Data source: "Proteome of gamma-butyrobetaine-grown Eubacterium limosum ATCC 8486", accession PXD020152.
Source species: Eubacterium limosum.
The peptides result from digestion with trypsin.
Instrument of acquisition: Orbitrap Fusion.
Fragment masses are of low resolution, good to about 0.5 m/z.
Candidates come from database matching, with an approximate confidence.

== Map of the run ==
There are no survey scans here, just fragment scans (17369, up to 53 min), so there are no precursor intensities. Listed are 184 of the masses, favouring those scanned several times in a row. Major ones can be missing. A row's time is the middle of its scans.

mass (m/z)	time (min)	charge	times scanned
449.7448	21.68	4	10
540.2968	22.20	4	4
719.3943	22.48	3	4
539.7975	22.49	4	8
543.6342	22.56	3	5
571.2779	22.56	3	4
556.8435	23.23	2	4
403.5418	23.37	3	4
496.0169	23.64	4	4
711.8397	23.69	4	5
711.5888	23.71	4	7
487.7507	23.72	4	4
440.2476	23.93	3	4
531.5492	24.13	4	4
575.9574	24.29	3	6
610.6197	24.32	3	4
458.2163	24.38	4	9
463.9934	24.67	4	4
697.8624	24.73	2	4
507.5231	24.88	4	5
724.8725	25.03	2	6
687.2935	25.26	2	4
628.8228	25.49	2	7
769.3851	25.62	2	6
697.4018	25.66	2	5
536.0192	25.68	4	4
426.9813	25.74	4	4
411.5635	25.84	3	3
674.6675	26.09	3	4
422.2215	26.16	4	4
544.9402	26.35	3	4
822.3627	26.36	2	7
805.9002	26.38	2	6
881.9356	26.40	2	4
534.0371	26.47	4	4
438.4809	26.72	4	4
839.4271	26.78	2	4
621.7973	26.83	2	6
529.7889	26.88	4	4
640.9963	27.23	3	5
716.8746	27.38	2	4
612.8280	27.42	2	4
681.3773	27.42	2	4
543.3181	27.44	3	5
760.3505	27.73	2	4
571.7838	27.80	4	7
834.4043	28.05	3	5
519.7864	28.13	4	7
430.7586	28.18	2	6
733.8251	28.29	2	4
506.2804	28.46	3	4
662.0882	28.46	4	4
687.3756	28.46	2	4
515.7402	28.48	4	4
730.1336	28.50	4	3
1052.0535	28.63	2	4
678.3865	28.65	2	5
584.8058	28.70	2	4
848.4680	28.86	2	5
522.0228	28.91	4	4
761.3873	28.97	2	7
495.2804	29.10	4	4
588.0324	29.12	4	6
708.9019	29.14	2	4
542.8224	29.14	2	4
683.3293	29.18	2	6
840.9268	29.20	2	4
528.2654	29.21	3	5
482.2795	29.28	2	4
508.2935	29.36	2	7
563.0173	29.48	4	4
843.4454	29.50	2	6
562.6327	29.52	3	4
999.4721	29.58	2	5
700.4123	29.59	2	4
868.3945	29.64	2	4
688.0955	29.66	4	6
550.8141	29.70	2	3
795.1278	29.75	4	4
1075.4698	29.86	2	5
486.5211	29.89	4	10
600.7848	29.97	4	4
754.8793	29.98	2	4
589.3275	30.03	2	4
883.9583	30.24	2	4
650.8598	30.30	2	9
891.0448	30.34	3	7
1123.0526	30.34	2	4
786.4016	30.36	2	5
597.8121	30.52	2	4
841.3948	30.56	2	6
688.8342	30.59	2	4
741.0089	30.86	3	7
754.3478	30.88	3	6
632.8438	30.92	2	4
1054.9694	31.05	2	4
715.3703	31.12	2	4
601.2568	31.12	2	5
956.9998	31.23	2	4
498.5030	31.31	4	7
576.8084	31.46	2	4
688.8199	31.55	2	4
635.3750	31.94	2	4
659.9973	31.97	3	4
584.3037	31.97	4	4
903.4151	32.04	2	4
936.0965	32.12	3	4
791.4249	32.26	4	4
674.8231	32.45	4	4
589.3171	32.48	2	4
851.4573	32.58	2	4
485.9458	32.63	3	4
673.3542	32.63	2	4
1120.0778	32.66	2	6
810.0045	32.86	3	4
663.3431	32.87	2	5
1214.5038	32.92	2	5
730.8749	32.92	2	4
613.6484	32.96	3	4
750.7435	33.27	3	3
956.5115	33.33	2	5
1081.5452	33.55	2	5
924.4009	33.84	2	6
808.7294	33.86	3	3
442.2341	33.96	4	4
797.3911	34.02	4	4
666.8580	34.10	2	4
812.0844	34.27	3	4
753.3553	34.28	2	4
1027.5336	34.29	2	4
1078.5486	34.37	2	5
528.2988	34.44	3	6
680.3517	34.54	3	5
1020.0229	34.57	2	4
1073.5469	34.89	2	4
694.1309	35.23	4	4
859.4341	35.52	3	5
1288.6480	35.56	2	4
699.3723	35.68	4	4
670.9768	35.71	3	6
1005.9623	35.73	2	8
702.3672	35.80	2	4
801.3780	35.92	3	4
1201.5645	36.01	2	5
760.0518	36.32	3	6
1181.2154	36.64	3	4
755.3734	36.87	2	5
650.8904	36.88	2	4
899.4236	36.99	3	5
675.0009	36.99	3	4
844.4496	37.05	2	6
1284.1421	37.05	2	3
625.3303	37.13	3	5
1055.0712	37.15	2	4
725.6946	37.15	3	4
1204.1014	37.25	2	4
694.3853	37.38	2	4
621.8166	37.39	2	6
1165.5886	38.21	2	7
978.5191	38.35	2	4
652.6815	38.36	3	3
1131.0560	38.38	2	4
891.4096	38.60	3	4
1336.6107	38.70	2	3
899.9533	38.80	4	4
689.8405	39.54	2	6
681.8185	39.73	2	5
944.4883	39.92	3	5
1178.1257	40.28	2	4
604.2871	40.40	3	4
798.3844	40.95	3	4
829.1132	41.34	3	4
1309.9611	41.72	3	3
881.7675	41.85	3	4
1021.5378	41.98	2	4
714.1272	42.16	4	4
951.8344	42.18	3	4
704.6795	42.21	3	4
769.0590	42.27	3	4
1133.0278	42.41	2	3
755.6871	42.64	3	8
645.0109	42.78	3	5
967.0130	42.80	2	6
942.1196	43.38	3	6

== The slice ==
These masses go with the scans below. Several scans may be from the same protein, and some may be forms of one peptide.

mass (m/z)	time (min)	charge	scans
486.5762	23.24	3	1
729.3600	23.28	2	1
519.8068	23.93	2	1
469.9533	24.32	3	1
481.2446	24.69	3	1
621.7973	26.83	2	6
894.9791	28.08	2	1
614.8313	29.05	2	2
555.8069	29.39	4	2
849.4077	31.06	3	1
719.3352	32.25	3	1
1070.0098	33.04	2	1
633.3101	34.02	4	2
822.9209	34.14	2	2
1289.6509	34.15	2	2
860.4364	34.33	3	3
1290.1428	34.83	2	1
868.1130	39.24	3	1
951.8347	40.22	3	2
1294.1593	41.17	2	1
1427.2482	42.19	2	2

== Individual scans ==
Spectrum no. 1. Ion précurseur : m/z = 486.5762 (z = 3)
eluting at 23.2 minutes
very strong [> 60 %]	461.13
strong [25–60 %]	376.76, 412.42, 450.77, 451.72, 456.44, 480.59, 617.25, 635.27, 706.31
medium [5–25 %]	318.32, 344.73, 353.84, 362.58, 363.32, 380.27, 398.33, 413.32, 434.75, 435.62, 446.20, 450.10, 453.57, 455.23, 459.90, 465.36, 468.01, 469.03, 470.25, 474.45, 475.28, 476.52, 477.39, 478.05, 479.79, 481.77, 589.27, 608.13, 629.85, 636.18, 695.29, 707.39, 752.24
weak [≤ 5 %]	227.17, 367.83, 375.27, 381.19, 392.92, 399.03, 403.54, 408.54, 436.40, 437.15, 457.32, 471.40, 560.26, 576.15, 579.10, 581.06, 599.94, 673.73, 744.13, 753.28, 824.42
Identified fragments: 318.32 y5²⁺; 344.73 y6-H2O²⁺; 353.84 y6²⁺; 376.76 b6²⁺; 412.42 b7²⁺; 475.28 y4; 480.59 precursor-H2O³⁺; 589.27 b5; 617.25 y5-H2O; 629.85 y10²⁺; 635.27 y5; 636.18 y5 iso1; 706.31 y6; 707.39 y6 iso1; 752.24 b6; 753.28 b6 iso1
Proposed peptide: AKEM[Oxidation]LYAC[Carbamidomethyl]TNIK (confident)

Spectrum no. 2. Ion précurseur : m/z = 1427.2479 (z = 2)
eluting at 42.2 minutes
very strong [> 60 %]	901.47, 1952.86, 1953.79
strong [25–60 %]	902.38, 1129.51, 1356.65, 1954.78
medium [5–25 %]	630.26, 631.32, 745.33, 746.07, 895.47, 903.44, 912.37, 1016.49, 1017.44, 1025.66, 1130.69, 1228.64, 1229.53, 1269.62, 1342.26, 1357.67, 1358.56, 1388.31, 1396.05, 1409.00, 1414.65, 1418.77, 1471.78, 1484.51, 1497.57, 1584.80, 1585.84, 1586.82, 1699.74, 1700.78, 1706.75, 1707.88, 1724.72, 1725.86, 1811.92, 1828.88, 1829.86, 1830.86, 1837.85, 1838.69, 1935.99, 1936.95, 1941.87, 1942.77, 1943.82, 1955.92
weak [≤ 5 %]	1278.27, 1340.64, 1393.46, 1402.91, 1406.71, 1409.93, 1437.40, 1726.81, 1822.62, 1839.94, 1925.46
Identified fragments: 630.26 y5; 745.33 y6; 895.47 b9-NH3; 901.47 y8; 902.38 y8 iso1; 912.37 b9; 1016.49 y9; 1017.44 y9 iso1; 1025.66 b10; 1129.51 y10; 1130.69 y10 iso1; 1228.64 y11; 1229.53 y11 iso1; 1269.62 b12; 1278.27 y23²⁺; 1356.65 y12; 1357.67 y12 iso1; 1471.78 y13; 1497.57 b14; 1584.80 y14; 1585.84 y14 iso1; 1699.74 y15; 1700.78 y15 iso1; 1706.75 b16-H2O; 1724.72 b16; 1811.92 y16-NH3; 1828.88 y16; 1837.85 b17; 1838.69 b17 iso1; 1935.99 b18-NH3; 1936.95 b18-NH3 iso1; 1941.87 y17; 1942.77 y17 iso1; 1952.86 b18; 1953.79 b18 iso1
Proposed peptide: ALNALNSEVLEDLDKVIDGVDLDNIR (confident)

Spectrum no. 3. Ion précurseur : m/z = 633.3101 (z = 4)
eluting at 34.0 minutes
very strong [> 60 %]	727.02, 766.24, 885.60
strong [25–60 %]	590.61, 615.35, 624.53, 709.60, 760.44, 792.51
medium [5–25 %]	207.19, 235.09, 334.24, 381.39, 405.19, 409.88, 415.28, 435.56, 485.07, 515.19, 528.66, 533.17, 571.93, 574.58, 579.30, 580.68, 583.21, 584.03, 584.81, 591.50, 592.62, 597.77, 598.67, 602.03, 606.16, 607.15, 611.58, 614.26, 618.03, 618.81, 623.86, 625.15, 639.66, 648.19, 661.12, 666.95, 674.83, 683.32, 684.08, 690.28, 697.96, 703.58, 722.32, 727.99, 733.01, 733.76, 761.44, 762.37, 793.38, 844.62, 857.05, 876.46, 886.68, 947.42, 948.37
Identified fragments: 235.09 b2; 334.24 b3; 405.19 b4; 485.07 y14³⁺; 515.19 b6-H2O; 533.17 b6; 583.21 b12²⁺ or y11²⁺; 639.66 y12²⁺; 648.19 b7; 666.95 y19³⁺; 683.32 y13²⁺ or b14²⁺; 709.60 y21³⁺; 727.02 y14²⁺; 733.76 b15²⁺; 766.24 y23³⁺; 792.51 y15²⁺; 857.05 y16²⁺; 876.46 y17-H2O²⁺; 885.60 y17²⁺; 947.42 b10; 948.37 b10 iso1
Proposed peptide: SFVAGADIGEMSSLTQAEGEAFGKK (confident)

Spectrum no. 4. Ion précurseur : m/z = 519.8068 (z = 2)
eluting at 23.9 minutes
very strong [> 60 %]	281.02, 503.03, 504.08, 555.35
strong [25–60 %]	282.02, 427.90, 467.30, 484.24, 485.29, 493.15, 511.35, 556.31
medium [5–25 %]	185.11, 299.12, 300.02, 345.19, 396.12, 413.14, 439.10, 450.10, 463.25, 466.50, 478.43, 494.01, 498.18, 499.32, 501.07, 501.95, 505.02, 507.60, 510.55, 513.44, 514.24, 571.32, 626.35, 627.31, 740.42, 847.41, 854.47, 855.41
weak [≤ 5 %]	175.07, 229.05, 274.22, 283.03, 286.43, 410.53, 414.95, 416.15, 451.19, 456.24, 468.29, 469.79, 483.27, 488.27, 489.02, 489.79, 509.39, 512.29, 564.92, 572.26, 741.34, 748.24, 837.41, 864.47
Identified fragments: 175.07 y1; 185.11 b2; 274.22 y2; 299.12 b3; 345.19 y3; 396.12 b4-NH3; 413.14 b4; 427.90 y8²⁺; 456.24 a5; 463.25 y9²⁺; 484.24 b5; 510.55 precursor-H2O²⁺; 555.35 y5; 556.31 y5 iso1; 626.35 y6; 627.31 y6 iso1; 740.42 y7; 741.34 y7 iso1; 837.41 y8-NH3; 847.41 b9-NH3; 854.47 y8; 855.41 y8 iso1; 864.47 b9
Proposed peptide: IANNAPIAVR (confident)

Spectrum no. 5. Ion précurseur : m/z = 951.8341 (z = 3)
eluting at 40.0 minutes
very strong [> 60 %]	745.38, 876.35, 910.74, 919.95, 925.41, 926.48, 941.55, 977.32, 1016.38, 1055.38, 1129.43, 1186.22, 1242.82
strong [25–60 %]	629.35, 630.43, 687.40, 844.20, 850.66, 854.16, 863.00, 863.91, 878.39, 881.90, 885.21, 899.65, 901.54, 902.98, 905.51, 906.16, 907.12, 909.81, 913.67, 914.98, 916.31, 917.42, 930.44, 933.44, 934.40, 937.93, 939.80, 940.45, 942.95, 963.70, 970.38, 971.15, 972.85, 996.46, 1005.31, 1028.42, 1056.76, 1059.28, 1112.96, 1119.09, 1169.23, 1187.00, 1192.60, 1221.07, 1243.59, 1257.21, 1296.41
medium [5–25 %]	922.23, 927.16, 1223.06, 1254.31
The same neutral mass as scan 2, in a different charge state, but 2 min earlier. Recurring here: that scan's y5, y6, y8 and y9.
Identified fragments: 630.43 y5; 745.38 y6; 844.20 y7; 850.66 y15²⁺; 863.00 b16²⁺; 901.54 y8; 906.16 y16-H2O²⁺; 914.98 y16²⁺; 977.32 b18²⁺; 1005.31 b19²⁺; 1016.38 y9; 1055.38 b20²⁺; 1129.43 y10 or y20²⁺; 1169.23 b22²⁺; 1186.22 y21²⁺; 1242.82 y22²⁺
Proposed peptide: ALNALNSEVLEDLDKVIDGVDLDNIR (probable)

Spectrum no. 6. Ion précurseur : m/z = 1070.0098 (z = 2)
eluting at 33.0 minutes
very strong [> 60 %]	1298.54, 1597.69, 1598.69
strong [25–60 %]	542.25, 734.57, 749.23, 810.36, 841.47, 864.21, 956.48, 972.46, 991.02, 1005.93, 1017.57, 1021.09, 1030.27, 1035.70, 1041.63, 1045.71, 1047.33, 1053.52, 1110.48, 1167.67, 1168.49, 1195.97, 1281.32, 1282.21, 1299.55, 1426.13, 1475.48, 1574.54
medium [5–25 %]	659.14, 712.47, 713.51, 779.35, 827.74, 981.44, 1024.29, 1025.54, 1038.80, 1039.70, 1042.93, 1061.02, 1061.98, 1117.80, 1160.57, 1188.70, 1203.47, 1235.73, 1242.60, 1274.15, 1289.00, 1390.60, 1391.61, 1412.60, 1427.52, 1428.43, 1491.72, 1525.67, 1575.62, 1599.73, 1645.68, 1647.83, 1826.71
Identified fragments: 542.25 b5; 712.47 b7; 749.23 y7; 841.47 b8; 972.46 b9; 1005.93 y19²⁺; 1061.02 precursor-H2O²⁺; 1110.48 y10; 1160.57 b11; 1167.67 y11; 1298.54 y12; 1299.55 y12 iso1; 1390.60 b13; 1391.61 b13 iso1; 1427.52 y13; 1428.43 y13 iso1; 1574.54 b15; 1575.62 b15 iso1; 1597.69 y15; 1598.69 y15 iso1; 1645.68 b16; 1826.71 y17
Proposed peptide: KAINDGLEMGMDDAIAFEAK (confident)

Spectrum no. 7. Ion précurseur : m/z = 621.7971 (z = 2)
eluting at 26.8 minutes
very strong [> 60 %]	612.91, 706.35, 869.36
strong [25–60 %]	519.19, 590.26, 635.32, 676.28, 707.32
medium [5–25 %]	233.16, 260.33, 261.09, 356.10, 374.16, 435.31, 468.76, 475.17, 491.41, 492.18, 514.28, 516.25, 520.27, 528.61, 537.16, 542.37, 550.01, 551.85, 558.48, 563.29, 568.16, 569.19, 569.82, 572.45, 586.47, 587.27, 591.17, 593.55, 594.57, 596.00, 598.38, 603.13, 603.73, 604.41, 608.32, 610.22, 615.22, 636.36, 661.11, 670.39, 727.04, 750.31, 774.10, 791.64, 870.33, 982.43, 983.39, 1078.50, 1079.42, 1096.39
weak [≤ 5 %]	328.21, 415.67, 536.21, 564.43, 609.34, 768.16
Against scan 1, this peptide measures about 215.13 Da lighter. Shared peaks include scan 1's y4, y5 and y6. Shifted by that mass: scan 1's b6 to 537.16 (b4 here).
Identified fragments: 233.16 a2; 260.33 y2; 261.09 b2; 356.10 b3-H2O; 374.16 b3 or y3; 435.31 y7²⁺; 475.17 y4; 519.19 b4-H2O; 520.27 b4-H2O iso1; 537.16 b4; 590.26 b5-H2O; 591.17 b5-H2O iso1; 608.32 b5; 612.91 precursor-H2O²⁺; 635.32 y5; 636.36 y5 iso1; 706.35 y6; 707.32 y6 iso1; 750.31 b6-H2O; 768.16 b6; 869.36 y7; 870.33 y7 iso1; 982.43 y8; 983.39 b8; 1078.50 b9-H2O; 1096.39 b9
Proposed peptide: EMLYAC[Carbamidomethyl]TNIK (confident)

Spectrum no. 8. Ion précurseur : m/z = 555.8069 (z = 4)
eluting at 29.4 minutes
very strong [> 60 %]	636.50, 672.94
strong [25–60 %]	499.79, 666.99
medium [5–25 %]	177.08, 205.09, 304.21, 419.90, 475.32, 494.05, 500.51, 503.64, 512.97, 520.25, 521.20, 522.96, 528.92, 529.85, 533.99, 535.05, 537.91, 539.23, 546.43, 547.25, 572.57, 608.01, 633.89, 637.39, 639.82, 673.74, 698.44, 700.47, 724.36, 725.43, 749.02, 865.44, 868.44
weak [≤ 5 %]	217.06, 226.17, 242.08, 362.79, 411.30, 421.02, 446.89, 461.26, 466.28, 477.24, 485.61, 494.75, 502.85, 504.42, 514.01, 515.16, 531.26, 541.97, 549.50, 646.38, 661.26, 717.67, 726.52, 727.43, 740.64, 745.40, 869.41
Identified fragments: 177.08 a2; 205.09 b2; 304.21 b3; 475.32 b8²⁺; 499.79 y14³⁺; 572.57 y10²⁺; 608.01 y11²⁺; 633.89 y17-H2O³⁺; 636.50 y12²⁺; 639.82 y17³⁺; 672.94 y18³⁺; 700.47 y13²⁺; 724.36 b6; 725.43 b6 iso1; 749.02 y14²⁺
Proposed peptide: GFVKYEPQGAVAVITIDREK (confident)

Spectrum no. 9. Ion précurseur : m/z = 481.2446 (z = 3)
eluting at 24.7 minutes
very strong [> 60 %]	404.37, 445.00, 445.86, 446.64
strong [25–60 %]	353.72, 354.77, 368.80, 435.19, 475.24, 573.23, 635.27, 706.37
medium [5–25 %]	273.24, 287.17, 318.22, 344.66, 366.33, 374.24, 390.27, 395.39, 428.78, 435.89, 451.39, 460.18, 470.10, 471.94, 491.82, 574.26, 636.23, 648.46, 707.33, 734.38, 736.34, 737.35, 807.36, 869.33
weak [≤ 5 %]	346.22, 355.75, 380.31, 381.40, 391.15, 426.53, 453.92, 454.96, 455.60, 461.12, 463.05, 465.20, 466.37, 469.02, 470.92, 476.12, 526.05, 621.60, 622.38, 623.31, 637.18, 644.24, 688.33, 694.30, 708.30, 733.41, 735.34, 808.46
Relative to scan 1, this peptide measures about 15.99 Da lighter. Recurring here: that scan's y4, y5, y5²⁺, y6 and y6²⁺. Moved by the same mass, divided by the ion's charge: scan 1's b5 to 573.23, b6 to 736.34, b6²⁺ to 368.80, b7²⁺ to 404.37.
Identified fragments: 318.22 y5²⁺; 353.72 y6²⁺; 368.80 b6²⁺; 374.24 y3; 404.37 b7²⁺; 435.19 y7²⁺; 460.18 b4; 461.12 b4 iso1; 475.24 y4; 476.12 y4 iso1; 491.82 y8²⁺; 573.23 b5; 574.26 b5 iso1; 635.27 y5; 636.23 y5 iso1; 648.46 b11²⁺; 706.37 y6; 707.33 y6 iso1; 736.34 b6; 737.35 b6 iso1; 807.36 b7; 808.46 b7 iso1; 869.33 y7
Proposed peptide: AKEMLYAC[Carbamidomethyl]TNIK (confident)

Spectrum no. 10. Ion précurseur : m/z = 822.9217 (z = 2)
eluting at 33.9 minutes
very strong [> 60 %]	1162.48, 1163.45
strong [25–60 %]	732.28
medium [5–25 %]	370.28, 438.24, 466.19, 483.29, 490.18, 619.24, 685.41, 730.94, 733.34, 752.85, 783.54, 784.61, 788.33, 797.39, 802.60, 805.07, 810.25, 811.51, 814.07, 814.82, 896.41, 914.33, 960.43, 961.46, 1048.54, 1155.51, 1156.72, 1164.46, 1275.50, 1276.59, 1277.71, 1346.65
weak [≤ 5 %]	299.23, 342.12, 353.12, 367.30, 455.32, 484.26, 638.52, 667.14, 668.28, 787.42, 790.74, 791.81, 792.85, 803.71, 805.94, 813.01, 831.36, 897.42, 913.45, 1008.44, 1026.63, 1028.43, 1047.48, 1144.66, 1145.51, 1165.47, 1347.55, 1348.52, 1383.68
Identified fragments: 299.23 b3; 342.12 a4; 353.12 b4-NH3; 370.28 b4; 455.32 a5; 466.19 b5-NH3; 483.29 b5; 484.26 b5 iso1; 490.18 y4; 619.24 y5; 668.28 b7-NH3; 685.41 b7; 730.94 y13²⁺; 732.28 y6; 733.34 y6 iso1; 787.42 y14²⁺; 797.39 b8-NH3; 814.07 precursor-H2O²⁺; 831.36 y7; 896.41 b9-NH3; 897.42 b9-NH3 iso1; 913.45 b9; 960.43 y8; 961.46 y8 iso1; 1008.44 b10-H2O; 1026.63 b10; 1047.48 y9; 1155.51 b11; 1162.48 y10; 1163.45 y10 iso1; 1275.50 y11; 1276.59 y11 iso1; 1346.65 y12; 1347.55 y12 iso1; 1383.68 b13
Proposed peptide: ALNALN[Deamidated]SEVLEDLDK (probable)

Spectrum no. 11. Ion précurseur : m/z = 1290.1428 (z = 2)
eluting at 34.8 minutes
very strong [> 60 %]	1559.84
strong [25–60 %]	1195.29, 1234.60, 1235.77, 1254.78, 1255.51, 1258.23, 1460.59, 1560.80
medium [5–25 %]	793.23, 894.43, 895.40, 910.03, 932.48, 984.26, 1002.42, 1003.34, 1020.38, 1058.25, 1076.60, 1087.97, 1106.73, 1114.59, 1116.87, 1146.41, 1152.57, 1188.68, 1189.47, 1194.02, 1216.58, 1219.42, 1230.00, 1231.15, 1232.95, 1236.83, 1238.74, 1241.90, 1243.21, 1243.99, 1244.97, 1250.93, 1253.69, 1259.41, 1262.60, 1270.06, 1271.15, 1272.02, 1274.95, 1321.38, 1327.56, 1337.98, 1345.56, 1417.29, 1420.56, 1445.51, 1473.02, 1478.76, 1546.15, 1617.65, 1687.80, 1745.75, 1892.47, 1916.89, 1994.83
Identified fragments: 793.23 y8; 894.43 y9; 1002.42 b10-H2O; 1003.34 b10-NH3; 1020.38 b10; 1216.58 y13-H2O; 1234.60 y13; 1235.77 y13 iso1; 1327.56 b13-H2O; 1345.56 b13; 1559.84 y16; 1560.80 y16 iso1; 1687.80 y17
Proposed peptide: LASEN[Deamidated]ATFGQPEVGLGITAGFGGTQR (unlikely); LASENATFGQ[Deamidated]PEVGLGITAGFGGTQR (unlikely)
The fragments leave the site open.

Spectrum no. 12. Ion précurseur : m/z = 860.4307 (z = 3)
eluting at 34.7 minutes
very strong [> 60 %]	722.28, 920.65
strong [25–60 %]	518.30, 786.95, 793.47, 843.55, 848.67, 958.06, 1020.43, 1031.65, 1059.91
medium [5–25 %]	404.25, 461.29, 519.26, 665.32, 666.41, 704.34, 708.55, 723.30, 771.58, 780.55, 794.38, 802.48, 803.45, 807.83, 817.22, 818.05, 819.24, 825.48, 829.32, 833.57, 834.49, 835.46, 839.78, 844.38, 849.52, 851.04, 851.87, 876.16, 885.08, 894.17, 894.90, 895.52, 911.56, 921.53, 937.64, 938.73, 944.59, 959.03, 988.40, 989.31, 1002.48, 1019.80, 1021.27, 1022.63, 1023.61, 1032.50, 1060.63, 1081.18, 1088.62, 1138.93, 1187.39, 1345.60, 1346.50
Identified fragments: 404.25 y3; 461.29 y4; 518.30 y5; 519.26 y5 iso1; 665.32 y6; 704.34 y7-H2O; 722.28 y7; 723.30 y7 iso1; 780.55 y16²⁺; 786.95 b16²⁺; 793.47 y8; 794.38 y8 iso1; 843.55 b17²⁺; 885.08 b18-H2O²⁺; 894.17 b18²⁺; 920.65 b19-H2O²⁺; 958.06 b20²⁺; 1002.48 b10-H2O; 1020.43 b10; 1021.27 b10 iso1; 1022.63 b21-H2O²⁺; 1023.61 y21-H2O²⁺; 1031.65 b21²⁺; 1059.91 b22²⁺; 1088.62 b23²⁺; 1138.93 b24²⁺; 1345.60 b13; 1346.50 b13 iso1
Proposed peptide: LASEN[Deamidated]ATFGQPEVGLGITAGFGGTQR (likely)

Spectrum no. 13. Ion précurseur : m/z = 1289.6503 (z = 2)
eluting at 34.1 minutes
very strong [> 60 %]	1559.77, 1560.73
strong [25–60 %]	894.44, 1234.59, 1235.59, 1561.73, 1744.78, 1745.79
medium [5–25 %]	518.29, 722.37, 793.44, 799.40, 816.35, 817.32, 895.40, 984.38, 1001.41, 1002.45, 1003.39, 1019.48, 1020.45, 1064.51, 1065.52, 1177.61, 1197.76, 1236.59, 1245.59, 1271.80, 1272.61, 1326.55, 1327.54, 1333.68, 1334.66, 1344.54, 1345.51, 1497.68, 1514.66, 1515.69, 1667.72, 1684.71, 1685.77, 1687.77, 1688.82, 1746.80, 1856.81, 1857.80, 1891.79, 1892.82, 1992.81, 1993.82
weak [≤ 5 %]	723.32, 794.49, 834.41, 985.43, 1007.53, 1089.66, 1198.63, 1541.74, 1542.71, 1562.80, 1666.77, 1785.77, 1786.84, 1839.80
Identified fragments: 518.29 y5; 722.37 y7; 723.32 y7 iso1; 793.44 y8; 794.49 y8 iso1; 816.35 b8-H2O; 817.32 b8-NH3; 834.41 b8; 894.44 y9; 895.40 y9 iso1; 1001.41 b10-H2O; 1007.53 y10; 1019.48 b10; 1020.45 b10 iso1; 1064.51 y11; 1065.52 y11 iso1; 1089.66 y22²⁺; 1177.61 y12; 1197.76 y24²⁺; 1234.59 y13; 1235.59 y13 iso1; 1245.59 b12; 1326.55 b13-H2O; 1327.54 b13-NH3; 1333.68 y14; 1334.66 y14 iso1; 1344.54 b13; 1345.51 b13 iso1; 1497.68 b15-NH3; 1514.66 b15; 1515.69 b15 iso1; 1541.74 y16-H2O; 1559.77 y16; 1560.73 y16 iso1; 1666.77 b17-H2O; 1667.72 b17-NH3; 1684.71 b17; 1685.77 b17 iso1; 1687.77 y17; 1688.82 y17 iso1; 1744.78 y18; 1745.79 y18 iso1; 1785.77 b18; 1786.84 b18 iso1; 1839.80 b19-NH3; 1856.81 b19; 1857.80 b19 iso1; 1891.79 y19; 1892.82 y19 iso1; 1992.81 y20; 1993.82 y20 iso1
Proposed peptide: LASENATFGQPEVGLGITAGFGGTQR (confident)

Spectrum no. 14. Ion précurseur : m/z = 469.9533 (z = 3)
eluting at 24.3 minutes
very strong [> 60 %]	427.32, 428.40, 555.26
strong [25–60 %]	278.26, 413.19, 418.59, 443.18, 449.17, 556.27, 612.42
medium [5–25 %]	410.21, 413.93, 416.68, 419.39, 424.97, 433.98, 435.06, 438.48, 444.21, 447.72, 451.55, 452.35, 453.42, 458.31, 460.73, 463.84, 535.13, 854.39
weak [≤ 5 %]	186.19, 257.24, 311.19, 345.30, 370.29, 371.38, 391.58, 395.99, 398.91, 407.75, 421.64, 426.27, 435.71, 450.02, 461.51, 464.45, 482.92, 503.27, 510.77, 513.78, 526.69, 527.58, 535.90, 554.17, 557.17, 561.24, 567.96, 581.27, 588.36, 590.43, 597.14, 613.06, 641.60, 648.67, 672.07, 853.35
Relative to scan 4, this peptide measures about 369.24 Da heavier. Shared peaks include scan 4's y3, y5 and y8. Moved by the same mass, divided by the ion's charge: scan 4's b2 to 554.17 (b6 here), b5 to 853.35 (b9 here), y8²⁺ to 612.42 (y12²⁺ here).
Identified fragments: 345.30 y3; 370.29 b4; 427.32 b9²⁺; 458.31 y4; 554.17 b6; 555.26 y5; 556.27 y5 iso1; 567.96 b12²⁺; 612.42 y12²⁺; 853.35 b9; 854.39 y8
Proposed peptide: LAGKIANNAPIAVR (confident)

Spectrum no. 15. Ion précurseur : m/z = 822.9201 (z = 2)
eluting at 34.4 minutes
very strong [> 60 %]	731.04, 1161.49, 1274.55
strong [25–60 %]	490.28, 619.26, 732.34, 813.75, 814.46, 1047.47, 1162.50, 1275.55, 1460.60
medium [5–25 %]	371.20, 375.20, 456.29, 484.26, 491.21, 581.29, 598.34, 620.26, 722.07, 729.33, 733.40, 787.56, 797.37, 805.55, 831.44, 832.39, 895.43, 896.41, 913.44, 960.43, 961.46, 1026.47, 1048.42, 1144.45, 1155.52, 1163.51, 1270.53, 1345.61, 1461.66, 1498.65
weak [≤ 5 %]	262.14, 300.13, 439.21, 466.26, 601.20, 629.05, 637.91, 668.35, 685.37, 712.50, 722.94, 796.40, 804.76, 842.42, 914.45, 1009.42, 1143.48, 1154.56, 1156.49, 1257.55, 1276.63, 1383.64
Same precursor as scan 10 and at about the same time. A modification may sit on another residue here, which would move the fragments between the two sites. Shared peaks include scan 10's y4, y5, y6, y7, y8, y9, y13²⁺ and y14²⁺.
Identified fragments: 262.14 y2; 300.13 b3; 371.20 b4; 375.20 y3; 456.29 a5; 466.26 b5-H2O; 484.26 b5; 490.28 y4; 491.21 y4 iso1; 581.29 b6-NH3; 598.34 b6; 601.20 y5-H2O; 619.26 y5; 620.26 y5 iso1; 637.91 y11²⁺; 668.35 b7-NH3; 685.37 b7; 731.04 y13²⁺; 732.34 y6; 733.40 y6 iso1; 787.56 y14²⁺; 796.40 b8-H2O; 797.37 b8-NH3; 813.75 precursor-H2O²⁺; 831.44 y7; 832.39 y7 iso1; 895.43 b9-H2O; 896.41 b9-NH3; 913.44 b9; 914.45 b9 iso1; 960.43 y8; 961.46 y8 iso1; 1009.42 b10-NH3; 1026.47 b10; 1047.47 y9; 1048.42 y9 iso1; 1143.48 y10-H2O; 1144.45 y10-NH3; 1155.52 b11; 1156.49 b11 iso1; 1161.49 y10; 1162.50 y10 iso1; 1257.55 y11-NH3; 1270.53 b12; 1274.55 y11; 1275.55 y11 iso1; 1345.61 y12; 1383.64 b13; 1460.60 y13; 1461.66 y13 iso1; 1498.65 b14
Proposed peptide: ALN[Deamidated]ALNSEVLEDLDK (confident)

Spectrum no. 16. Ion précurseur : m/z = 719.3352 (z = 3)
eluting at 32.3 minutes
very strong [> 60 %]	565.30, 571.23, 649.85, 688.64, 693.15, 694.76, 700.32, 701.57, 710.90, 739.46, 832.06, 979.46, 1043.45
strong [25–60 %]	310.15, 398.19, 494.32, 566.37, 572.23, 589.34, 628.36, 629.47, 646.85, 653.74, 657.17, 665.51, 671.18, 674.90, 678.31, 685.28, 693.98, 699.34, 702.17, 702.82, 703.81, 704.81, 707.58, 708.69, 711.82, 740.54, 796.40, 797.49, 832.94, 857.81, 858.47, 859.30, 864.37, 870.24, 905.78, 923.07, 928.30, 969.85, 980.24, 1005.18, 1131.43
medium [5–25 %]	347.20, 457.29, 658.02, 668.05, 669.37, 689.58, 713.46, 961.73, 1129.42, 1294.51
Identified fragments: 347.20 y3; 494.32 y4; 565.30 y5; 589.34 b11²⁺; 646.85 b12²⁺; 678.31 y6; 796.40 b15²⁺; 832.06 b16²⁺; 864.37 y8; 905.78 b17²⁺; 969.85 b18²⁺ or y18-H2O²⁺; 979.46 y9
Proposed peptide: KAIN[Deamidated]DGLEM[Oxidation]GMDDAIAFEAK (possible); KAIN[Deamidated]DGLEMGM[Oxidation]DDAIAFEAK (unlikely)
The fragments leave the site open.

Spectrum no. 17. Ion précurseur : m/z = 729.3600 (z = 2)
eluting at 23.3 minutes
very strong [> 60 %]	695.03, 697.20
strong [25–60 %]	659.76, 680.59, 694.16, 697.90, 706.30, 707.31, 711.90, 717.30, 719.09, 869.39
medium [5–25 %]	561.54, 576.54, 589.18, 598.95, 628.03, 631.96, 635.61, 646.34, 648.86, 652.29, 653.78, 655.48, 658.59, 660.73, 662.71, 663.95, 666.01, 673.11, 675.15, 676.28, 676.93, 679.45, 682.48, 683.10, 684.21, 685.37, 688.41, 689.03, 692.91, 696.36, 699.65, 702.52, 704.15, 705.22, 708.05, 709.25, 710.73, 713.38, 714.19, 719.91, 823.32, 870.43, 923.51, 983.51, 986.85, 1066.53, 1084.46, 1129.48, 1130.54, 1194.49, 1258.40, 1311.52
Relative to scan 9, the neutral mass is about 15.99 Da heavier. Recurring here: that scan's y6 and y7. Shifted by that mass: that scan's b5 to 589.18, b7 to 823.32.
Identified fragments: 589.18 b5; 688.41 y6-H2O; 694.16 y11²⁺; 706.30 y6; 823.32 b7; 869.39 y7; 870.43 y7 iso1; 983.51 b8; 1084.46 b9; 1129.48 y9; 1258.40 y10; 1311.52 b11
Proposed peptide: AKEM[Oxidation]LYAC[Carbamidomethyl]TNIK (confident)

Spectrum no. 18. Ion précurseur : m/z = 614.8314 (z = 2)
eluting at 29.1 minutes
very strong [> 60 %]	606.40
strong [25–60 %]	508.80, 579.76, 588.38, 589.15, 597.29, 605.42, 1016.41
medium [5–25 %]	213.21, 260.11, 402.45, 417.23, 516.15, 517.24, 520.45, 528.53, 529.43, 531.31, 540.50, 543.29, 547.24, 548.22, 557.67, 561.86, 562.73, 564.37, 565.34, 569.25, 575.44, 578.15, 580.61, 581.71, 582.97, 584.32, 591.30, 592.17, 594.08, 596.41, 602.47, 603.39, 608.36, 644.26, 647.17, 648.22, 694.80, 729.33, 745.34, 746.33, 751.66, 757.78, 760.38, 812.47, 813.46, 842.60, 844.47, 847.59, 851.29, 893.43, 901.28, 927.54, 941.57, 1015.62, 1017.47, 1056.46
Against scan 5, this peptide measures about 1624.83 Da lighter. The peaks in common include that scan's y6, y7 and y9.
Identified fragments: 213.21 b2; 402.45 y3; 508.80 y9²⁺; 565.34 y10²⁺; 605.42 precursor-H2O²⁺; 745.34 y6; 746.33 y6 iso1; 844.47 y7; 941.57 b9; 1016.41 y9; 1017.47 y9 iso1
Proposed peptide: VIDGVDLDNIR (confident)

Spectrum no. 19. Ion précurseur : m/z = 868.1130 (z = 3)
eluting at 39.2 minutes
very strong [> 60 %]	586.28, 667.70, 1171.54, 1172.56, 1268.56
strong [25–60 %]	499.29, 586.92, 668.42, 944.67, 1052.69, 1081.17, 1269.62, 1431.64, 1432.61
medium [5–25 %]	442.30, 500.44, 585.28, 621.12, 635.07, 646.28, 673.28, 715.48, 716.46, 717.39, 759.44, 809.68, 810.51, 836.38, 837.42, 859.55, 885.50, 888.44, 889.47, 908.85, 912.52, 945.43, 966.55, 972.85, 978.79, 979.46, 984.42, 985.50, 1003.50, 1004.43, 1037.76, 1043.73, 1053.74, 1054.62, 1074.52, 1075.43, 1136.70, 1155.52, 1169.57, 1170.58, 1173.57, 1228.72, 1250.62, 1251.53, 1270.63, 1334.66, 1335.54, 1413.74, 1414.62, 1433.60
Identified fragments: 442.30 b5; 499.29 y5; 500.44 y5 iso1; 585.28 b12²⁺; 586.28 y11²⁺; 635.07 b13²⁺; 646.28 y6; 667.70 y12²⁺; 716.46 b14²⁺; 759.44 y7; 859.55 y16²⁺; 885.50 b9; 888.44 y8; 944.67 y18²⁺; 966.55 b10-H2O; 979.46 b19²⁺; 984.42 b10; 1003.50 y9; 1004.43 y9 iso1; 1037.76 y19²⁺; 1052.69 b20²⁺; 1074.52 y10; 1081.17 y20²⁺; 1136.70 b22²⁺; 1169.57 b12; 1170.58 b12 iso1; 1171.54 y11; 1172.56 y11 iso1; 1228.72 b24²⁺; 1250.62 b13-H2O; 1251.53 b13-H2O iso1; 1268.56 b13; 1269.62 b13 iso1; 1334.66 y12; 1335.54 y12 iso1; 1431.64 b14; 1432.61 b14 iso1
Proposed peptide: AADALSWGLVNAVYPADELM[Oxidation]PAALK (confident)

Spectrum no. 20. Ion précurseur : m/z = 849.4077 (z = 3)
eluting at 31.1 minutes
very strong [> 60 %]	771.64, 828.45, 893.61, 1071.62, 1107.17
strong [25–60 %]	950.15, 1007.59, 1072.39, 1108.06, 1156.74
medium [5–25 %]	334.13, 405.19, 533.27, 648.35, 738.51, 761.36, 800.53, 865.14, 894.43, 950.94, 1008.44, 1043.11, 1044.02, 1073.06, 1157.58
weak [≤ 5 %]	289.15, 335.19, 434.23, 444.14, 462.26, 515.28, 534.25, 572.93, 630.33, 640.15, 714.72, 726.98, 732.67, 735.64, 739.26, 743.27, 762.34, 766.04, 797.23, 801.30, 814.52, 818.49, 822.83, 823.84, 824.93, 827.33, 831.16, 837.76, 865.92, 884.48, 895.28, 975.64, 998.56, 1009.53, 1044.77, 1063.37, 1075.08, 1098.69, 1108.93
Relative to scan 3, this peptide measures about 15.99 Da heavier. Recurring here: that scan's b3, b4, b7 and y14²⁺. Moved by the same mass, divided by the ion's charge: that scan's y15²⁺ to 800.53, y16²⁺ to 865.14, y17²⁺ to 893.61, y23³⁺ to 771.64.
Identified fragments: 334.13 b3; 405.19 b4; 444.14 b5-H2O; 515.28 b6-H2O; 630.33 b7-H2O; 648.35 b7; 726.98 y14²⁺; 738.51 y22³⁺; 761.36 b8; 762.34 b8 iso1; 771.64 y23³⁺; 800.53 y15²⁺; 818.49 b9; 865.14 y16²⁺; 893.61 y17²⁺; 950.15 y18²⁺; 998.56 y19-H2O²⁺; 1007.59 y19²⁺; 1043.11 y20²⁺; 1071.62 y21²⁺; 1107.17 y22²⁺; 1156.74 y23²⁺
Proposed peptide: SFVAGADIGEM[Oxidation]SSLTQAEGEAFGKK (confident)

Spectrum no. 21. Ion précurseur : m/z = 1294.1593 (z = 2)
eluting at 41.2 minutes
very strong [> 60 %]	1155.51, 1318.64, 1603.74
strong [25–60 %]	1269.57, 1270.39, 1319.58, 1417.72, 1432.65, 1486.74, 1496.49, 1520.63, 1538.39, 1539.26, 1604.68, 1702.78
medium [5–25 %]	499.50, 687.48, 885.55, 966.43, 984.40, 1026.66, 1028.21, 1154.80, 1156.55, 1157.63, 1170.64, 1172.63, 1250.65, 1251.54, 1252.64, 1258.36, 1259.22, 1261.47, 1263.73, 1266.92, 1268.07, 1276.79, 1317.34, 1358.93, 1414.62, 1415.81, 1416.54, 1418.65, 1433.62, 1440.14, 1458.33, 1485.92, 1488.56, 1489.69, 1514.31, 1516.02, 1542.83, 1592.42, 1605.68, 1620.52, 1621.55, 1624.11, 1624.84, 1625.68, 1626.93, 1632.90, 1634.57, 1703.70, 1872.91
Identified fragments: 966.43 b10-H2O; 984.40 b10; 1155.51 y11; 1156.55 y11 iso1; 1170.64 b12; 1269.57 b13; 1270.39 b13 iso1; 1318.64 y12; 1319.58 y12 iso1; 1414.62 b14-H2O; 1415.81 b14-H2O iso1; 1417.72 y13; 1418.65 y13 iso1; 1432.65 b14; 1433.62 b14 iso1; 1603.74 y15; 1604.68 y15 iso1; 1702.78 y16; 1703.70 y16 iso1; 1872.91 y18
Proposed peptide: AADALSWGLVN[Deamidated]AVYPADELMPAALK (probable)

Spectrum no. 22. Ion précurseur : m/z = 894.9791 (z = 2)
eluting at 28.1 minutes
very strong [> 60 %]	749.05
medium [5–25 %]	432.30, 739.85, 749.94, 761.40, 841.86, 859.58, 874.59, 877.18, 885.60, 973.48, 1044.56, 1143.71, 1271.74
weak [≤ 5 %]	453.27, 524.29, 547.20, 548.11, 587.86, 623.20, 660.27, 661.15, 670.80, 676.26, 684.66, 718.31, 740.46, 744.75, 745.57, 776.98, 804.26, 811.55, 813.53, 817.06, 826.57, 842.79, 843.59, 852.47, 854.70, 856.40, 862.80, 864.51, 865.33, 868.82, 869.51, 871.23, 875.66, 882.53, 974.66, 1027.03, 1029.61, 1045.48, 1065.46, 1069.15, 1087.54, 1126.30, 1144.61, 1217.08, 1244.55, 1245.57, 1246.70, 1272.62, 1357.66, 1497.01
Identified fragments: 432.30 y3; 749.05 y14²⁺; 761.40 y6; 856.40 y7-H2O; 874.59 y7; 875.66 y7 iso1; 973.48 y8; 974.66 y8 iso1; 1044.56 y9; 1045.48 y9 iso1; 1143.71 y10; 1144.61 y10 iso1; 1271.74 y12; 1272.62 y12 iso1; 1357.66 b13
Proposed peptide: YEPQGAVAVITIDREK (confident)

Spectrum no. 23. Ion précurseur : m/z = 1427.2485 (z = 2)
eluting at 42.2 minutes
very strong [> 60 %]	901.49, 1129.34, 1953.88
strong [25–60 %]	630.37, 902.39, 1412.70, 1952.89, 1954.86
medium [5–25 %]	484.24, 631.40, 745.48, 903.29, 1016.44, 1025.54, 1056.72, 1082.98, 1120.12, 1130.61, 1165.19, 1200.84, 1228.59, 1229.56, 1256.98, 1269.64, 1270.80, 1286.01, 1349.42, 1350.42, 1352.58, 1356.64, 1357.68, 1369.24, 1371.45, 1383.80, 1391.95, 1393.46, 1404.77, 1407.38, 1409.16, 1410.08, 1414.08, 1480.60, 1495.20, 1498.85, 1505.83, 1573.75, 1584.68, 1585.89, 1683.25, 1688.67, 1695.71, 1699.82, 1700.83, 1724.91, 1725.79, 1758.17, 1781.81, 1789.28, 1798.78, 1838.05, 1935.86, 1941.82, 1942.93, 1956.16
The same precursor as scan 2 and at about the same time. Recurring here: scan 2's y6, y8, y9, y11, y12, y14, y15 and y17.
Identified fragments: 630.37 y5; 631.40 y5 iso1; 745.48 y6; 901.49 y8; 902.39 y8 iso1; 1016.44 y9; 1025.54 b10; 1120.12 y20-H2O²⁺; 1129.34 y10 or y20²⁺; 1228.59 y11; 1229.56 y11 iso1; 1269.64 b12; 1356.64 y12; 1357.68 y12 iso1; 1391.95 y25²⁺; 1480.60 b14-NH3; 1584.68 y14; 1699.82 y15; 1700.83 y15 iso1; 1724.91 b16; 1725.79 b16 iso1; 1838.05 b17; 1935.86 b18-NH3; 1941.82 y17; 1952.89 b18; 1953.88 b18 iso1
Proposed peptide: ALNALNSEVLEDLDKVIDGVDLDNIR (probable)

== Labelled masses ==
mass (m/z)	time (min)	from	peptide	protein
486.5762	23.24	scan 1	AKEM[Oxidation]LYAC[Carbamidomethyl]TNIK	short-chain-enoyl-CoA hydratase (A0AAC9QRI4)
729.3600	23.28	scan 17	AKEM[Oxidation]LYAC[Carbamidomethyl]TNIK	short-chain-enoyl-CoA hydratase (A0AAC9QRI4)
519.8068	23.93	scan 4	IANNAPIAVR	short-chain-enoyl-CoA hydratase (A0AAC9QRI4)
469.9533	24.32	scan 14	LAGKIANNAPIAVR	short-chain-enoyl-CoA hydratase (A0AAC9QRI4)
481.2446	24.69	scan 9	AKEMLYAC[Carbamidomethyl]TNIK	short-chain-enoyl-CoA hydratase (A0AAC9QRI4)
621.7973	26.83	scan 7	EMLYAC[Carbamidomethyl]TNIK	short-chain-enoyl-CoA hydratase (A0AAC9QRI4)
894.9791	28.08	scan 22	YEPQGAVAVITIDREK	short-chain-enoyl-CoA hydratase (A0AAC9QRI4)
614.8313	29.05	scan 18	VIDGVDLDNIR	short-chain-enoyl-CoA hydratase (A0AAC9QRI4)
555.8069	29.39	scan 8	GFVKYEPQGAVAVITIDREK	short-chain-enoyl-CoA hydratase (A0AAC9QRI4)
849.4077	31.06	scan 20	SFVAGADIGEM[Oxidation]SSLTQAEGEAFGKK	short-chain-enoyl-CoA hydratase (A0AAC9QRI4)
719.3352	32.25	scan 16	KAIN[Deamidated]DGLEM[Oxidation]GMDDAIAFEAK (site uncertain)	short-chain-enoyl-CoA hydratase (A0AAC9QRI4)
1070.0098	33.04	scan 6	KAINDGLEMGMDDAIAFEAK	short-chain-enoyl-CoA hydratase (A0AAC9QRI4)
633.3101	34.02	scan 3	SFVAGADIGEMSSLTQAEGEAFGKK	short-chain-enoyl-CoA hydratase (A0AAC9QRI4)
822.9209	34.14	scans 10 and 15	ALN[Deamidated]ALNSEVLEDLDK	short-chain-enoyl-CoA hydratase (A0AAC9QRI4)
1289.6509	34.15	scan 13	LASENATFGQPEVGLGITAGFGGTQR	short-chain-enoyl-CoA hydratase (A0AAC9QRI4)
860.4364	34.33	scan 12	LASEN[Deamidated]ATFGQPEVGLGITAGFGGTQR (uncertain)	short-chain-enoyl-CoA hydratase (A0AAC9QRI4), if the peptide is right
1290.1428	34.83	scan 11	LASEN[Deamidated]ATFGQPEVGLGITAGFGGTQR (only a guess)	short-chain-enoyl-CoA hydratase (A0AAC9QRI4), if the peptide is right
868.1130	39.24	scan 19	AADALSWGLVNAVYPADELM[Oxidation]PAALK	short-chain-enoyl-CoA hydratase (A0AAC9QRI4)
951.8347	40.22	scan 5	ALNALNSEVLEDLDKVIDGVDLDNIR	short-chain-enoyl-CoA hydratase (A0AAC9QRI4)
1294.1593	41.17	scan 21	AADALSWGLVN[Deamidated]AVYPADELMPAALK	short-chain-enoyl-CoA hydratase (A0AAC9QRI4)
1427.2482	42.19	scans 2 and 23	ALNALNSEVLEDLDKVIDGVDLDNIR	short-chain-enoyl-CoA hydratase (A0AAC9QRI4)

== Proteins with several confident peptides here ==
- Scans 1, 2, 3, 4, 5, 6, 7, 8, 9, 10, 13, 14, 15, 16, 17, 18, 19, 20, 21, 22 and 23: 13 peptides of short-chain-enoyl-CoA hydratase (B2M23_01190, A0AAC9QRI4). These scans cover residues 2-47, 58-82, 120-145, 155-205 and 209-228 of its 258 residues. Scans 11 and 12 may belong here too.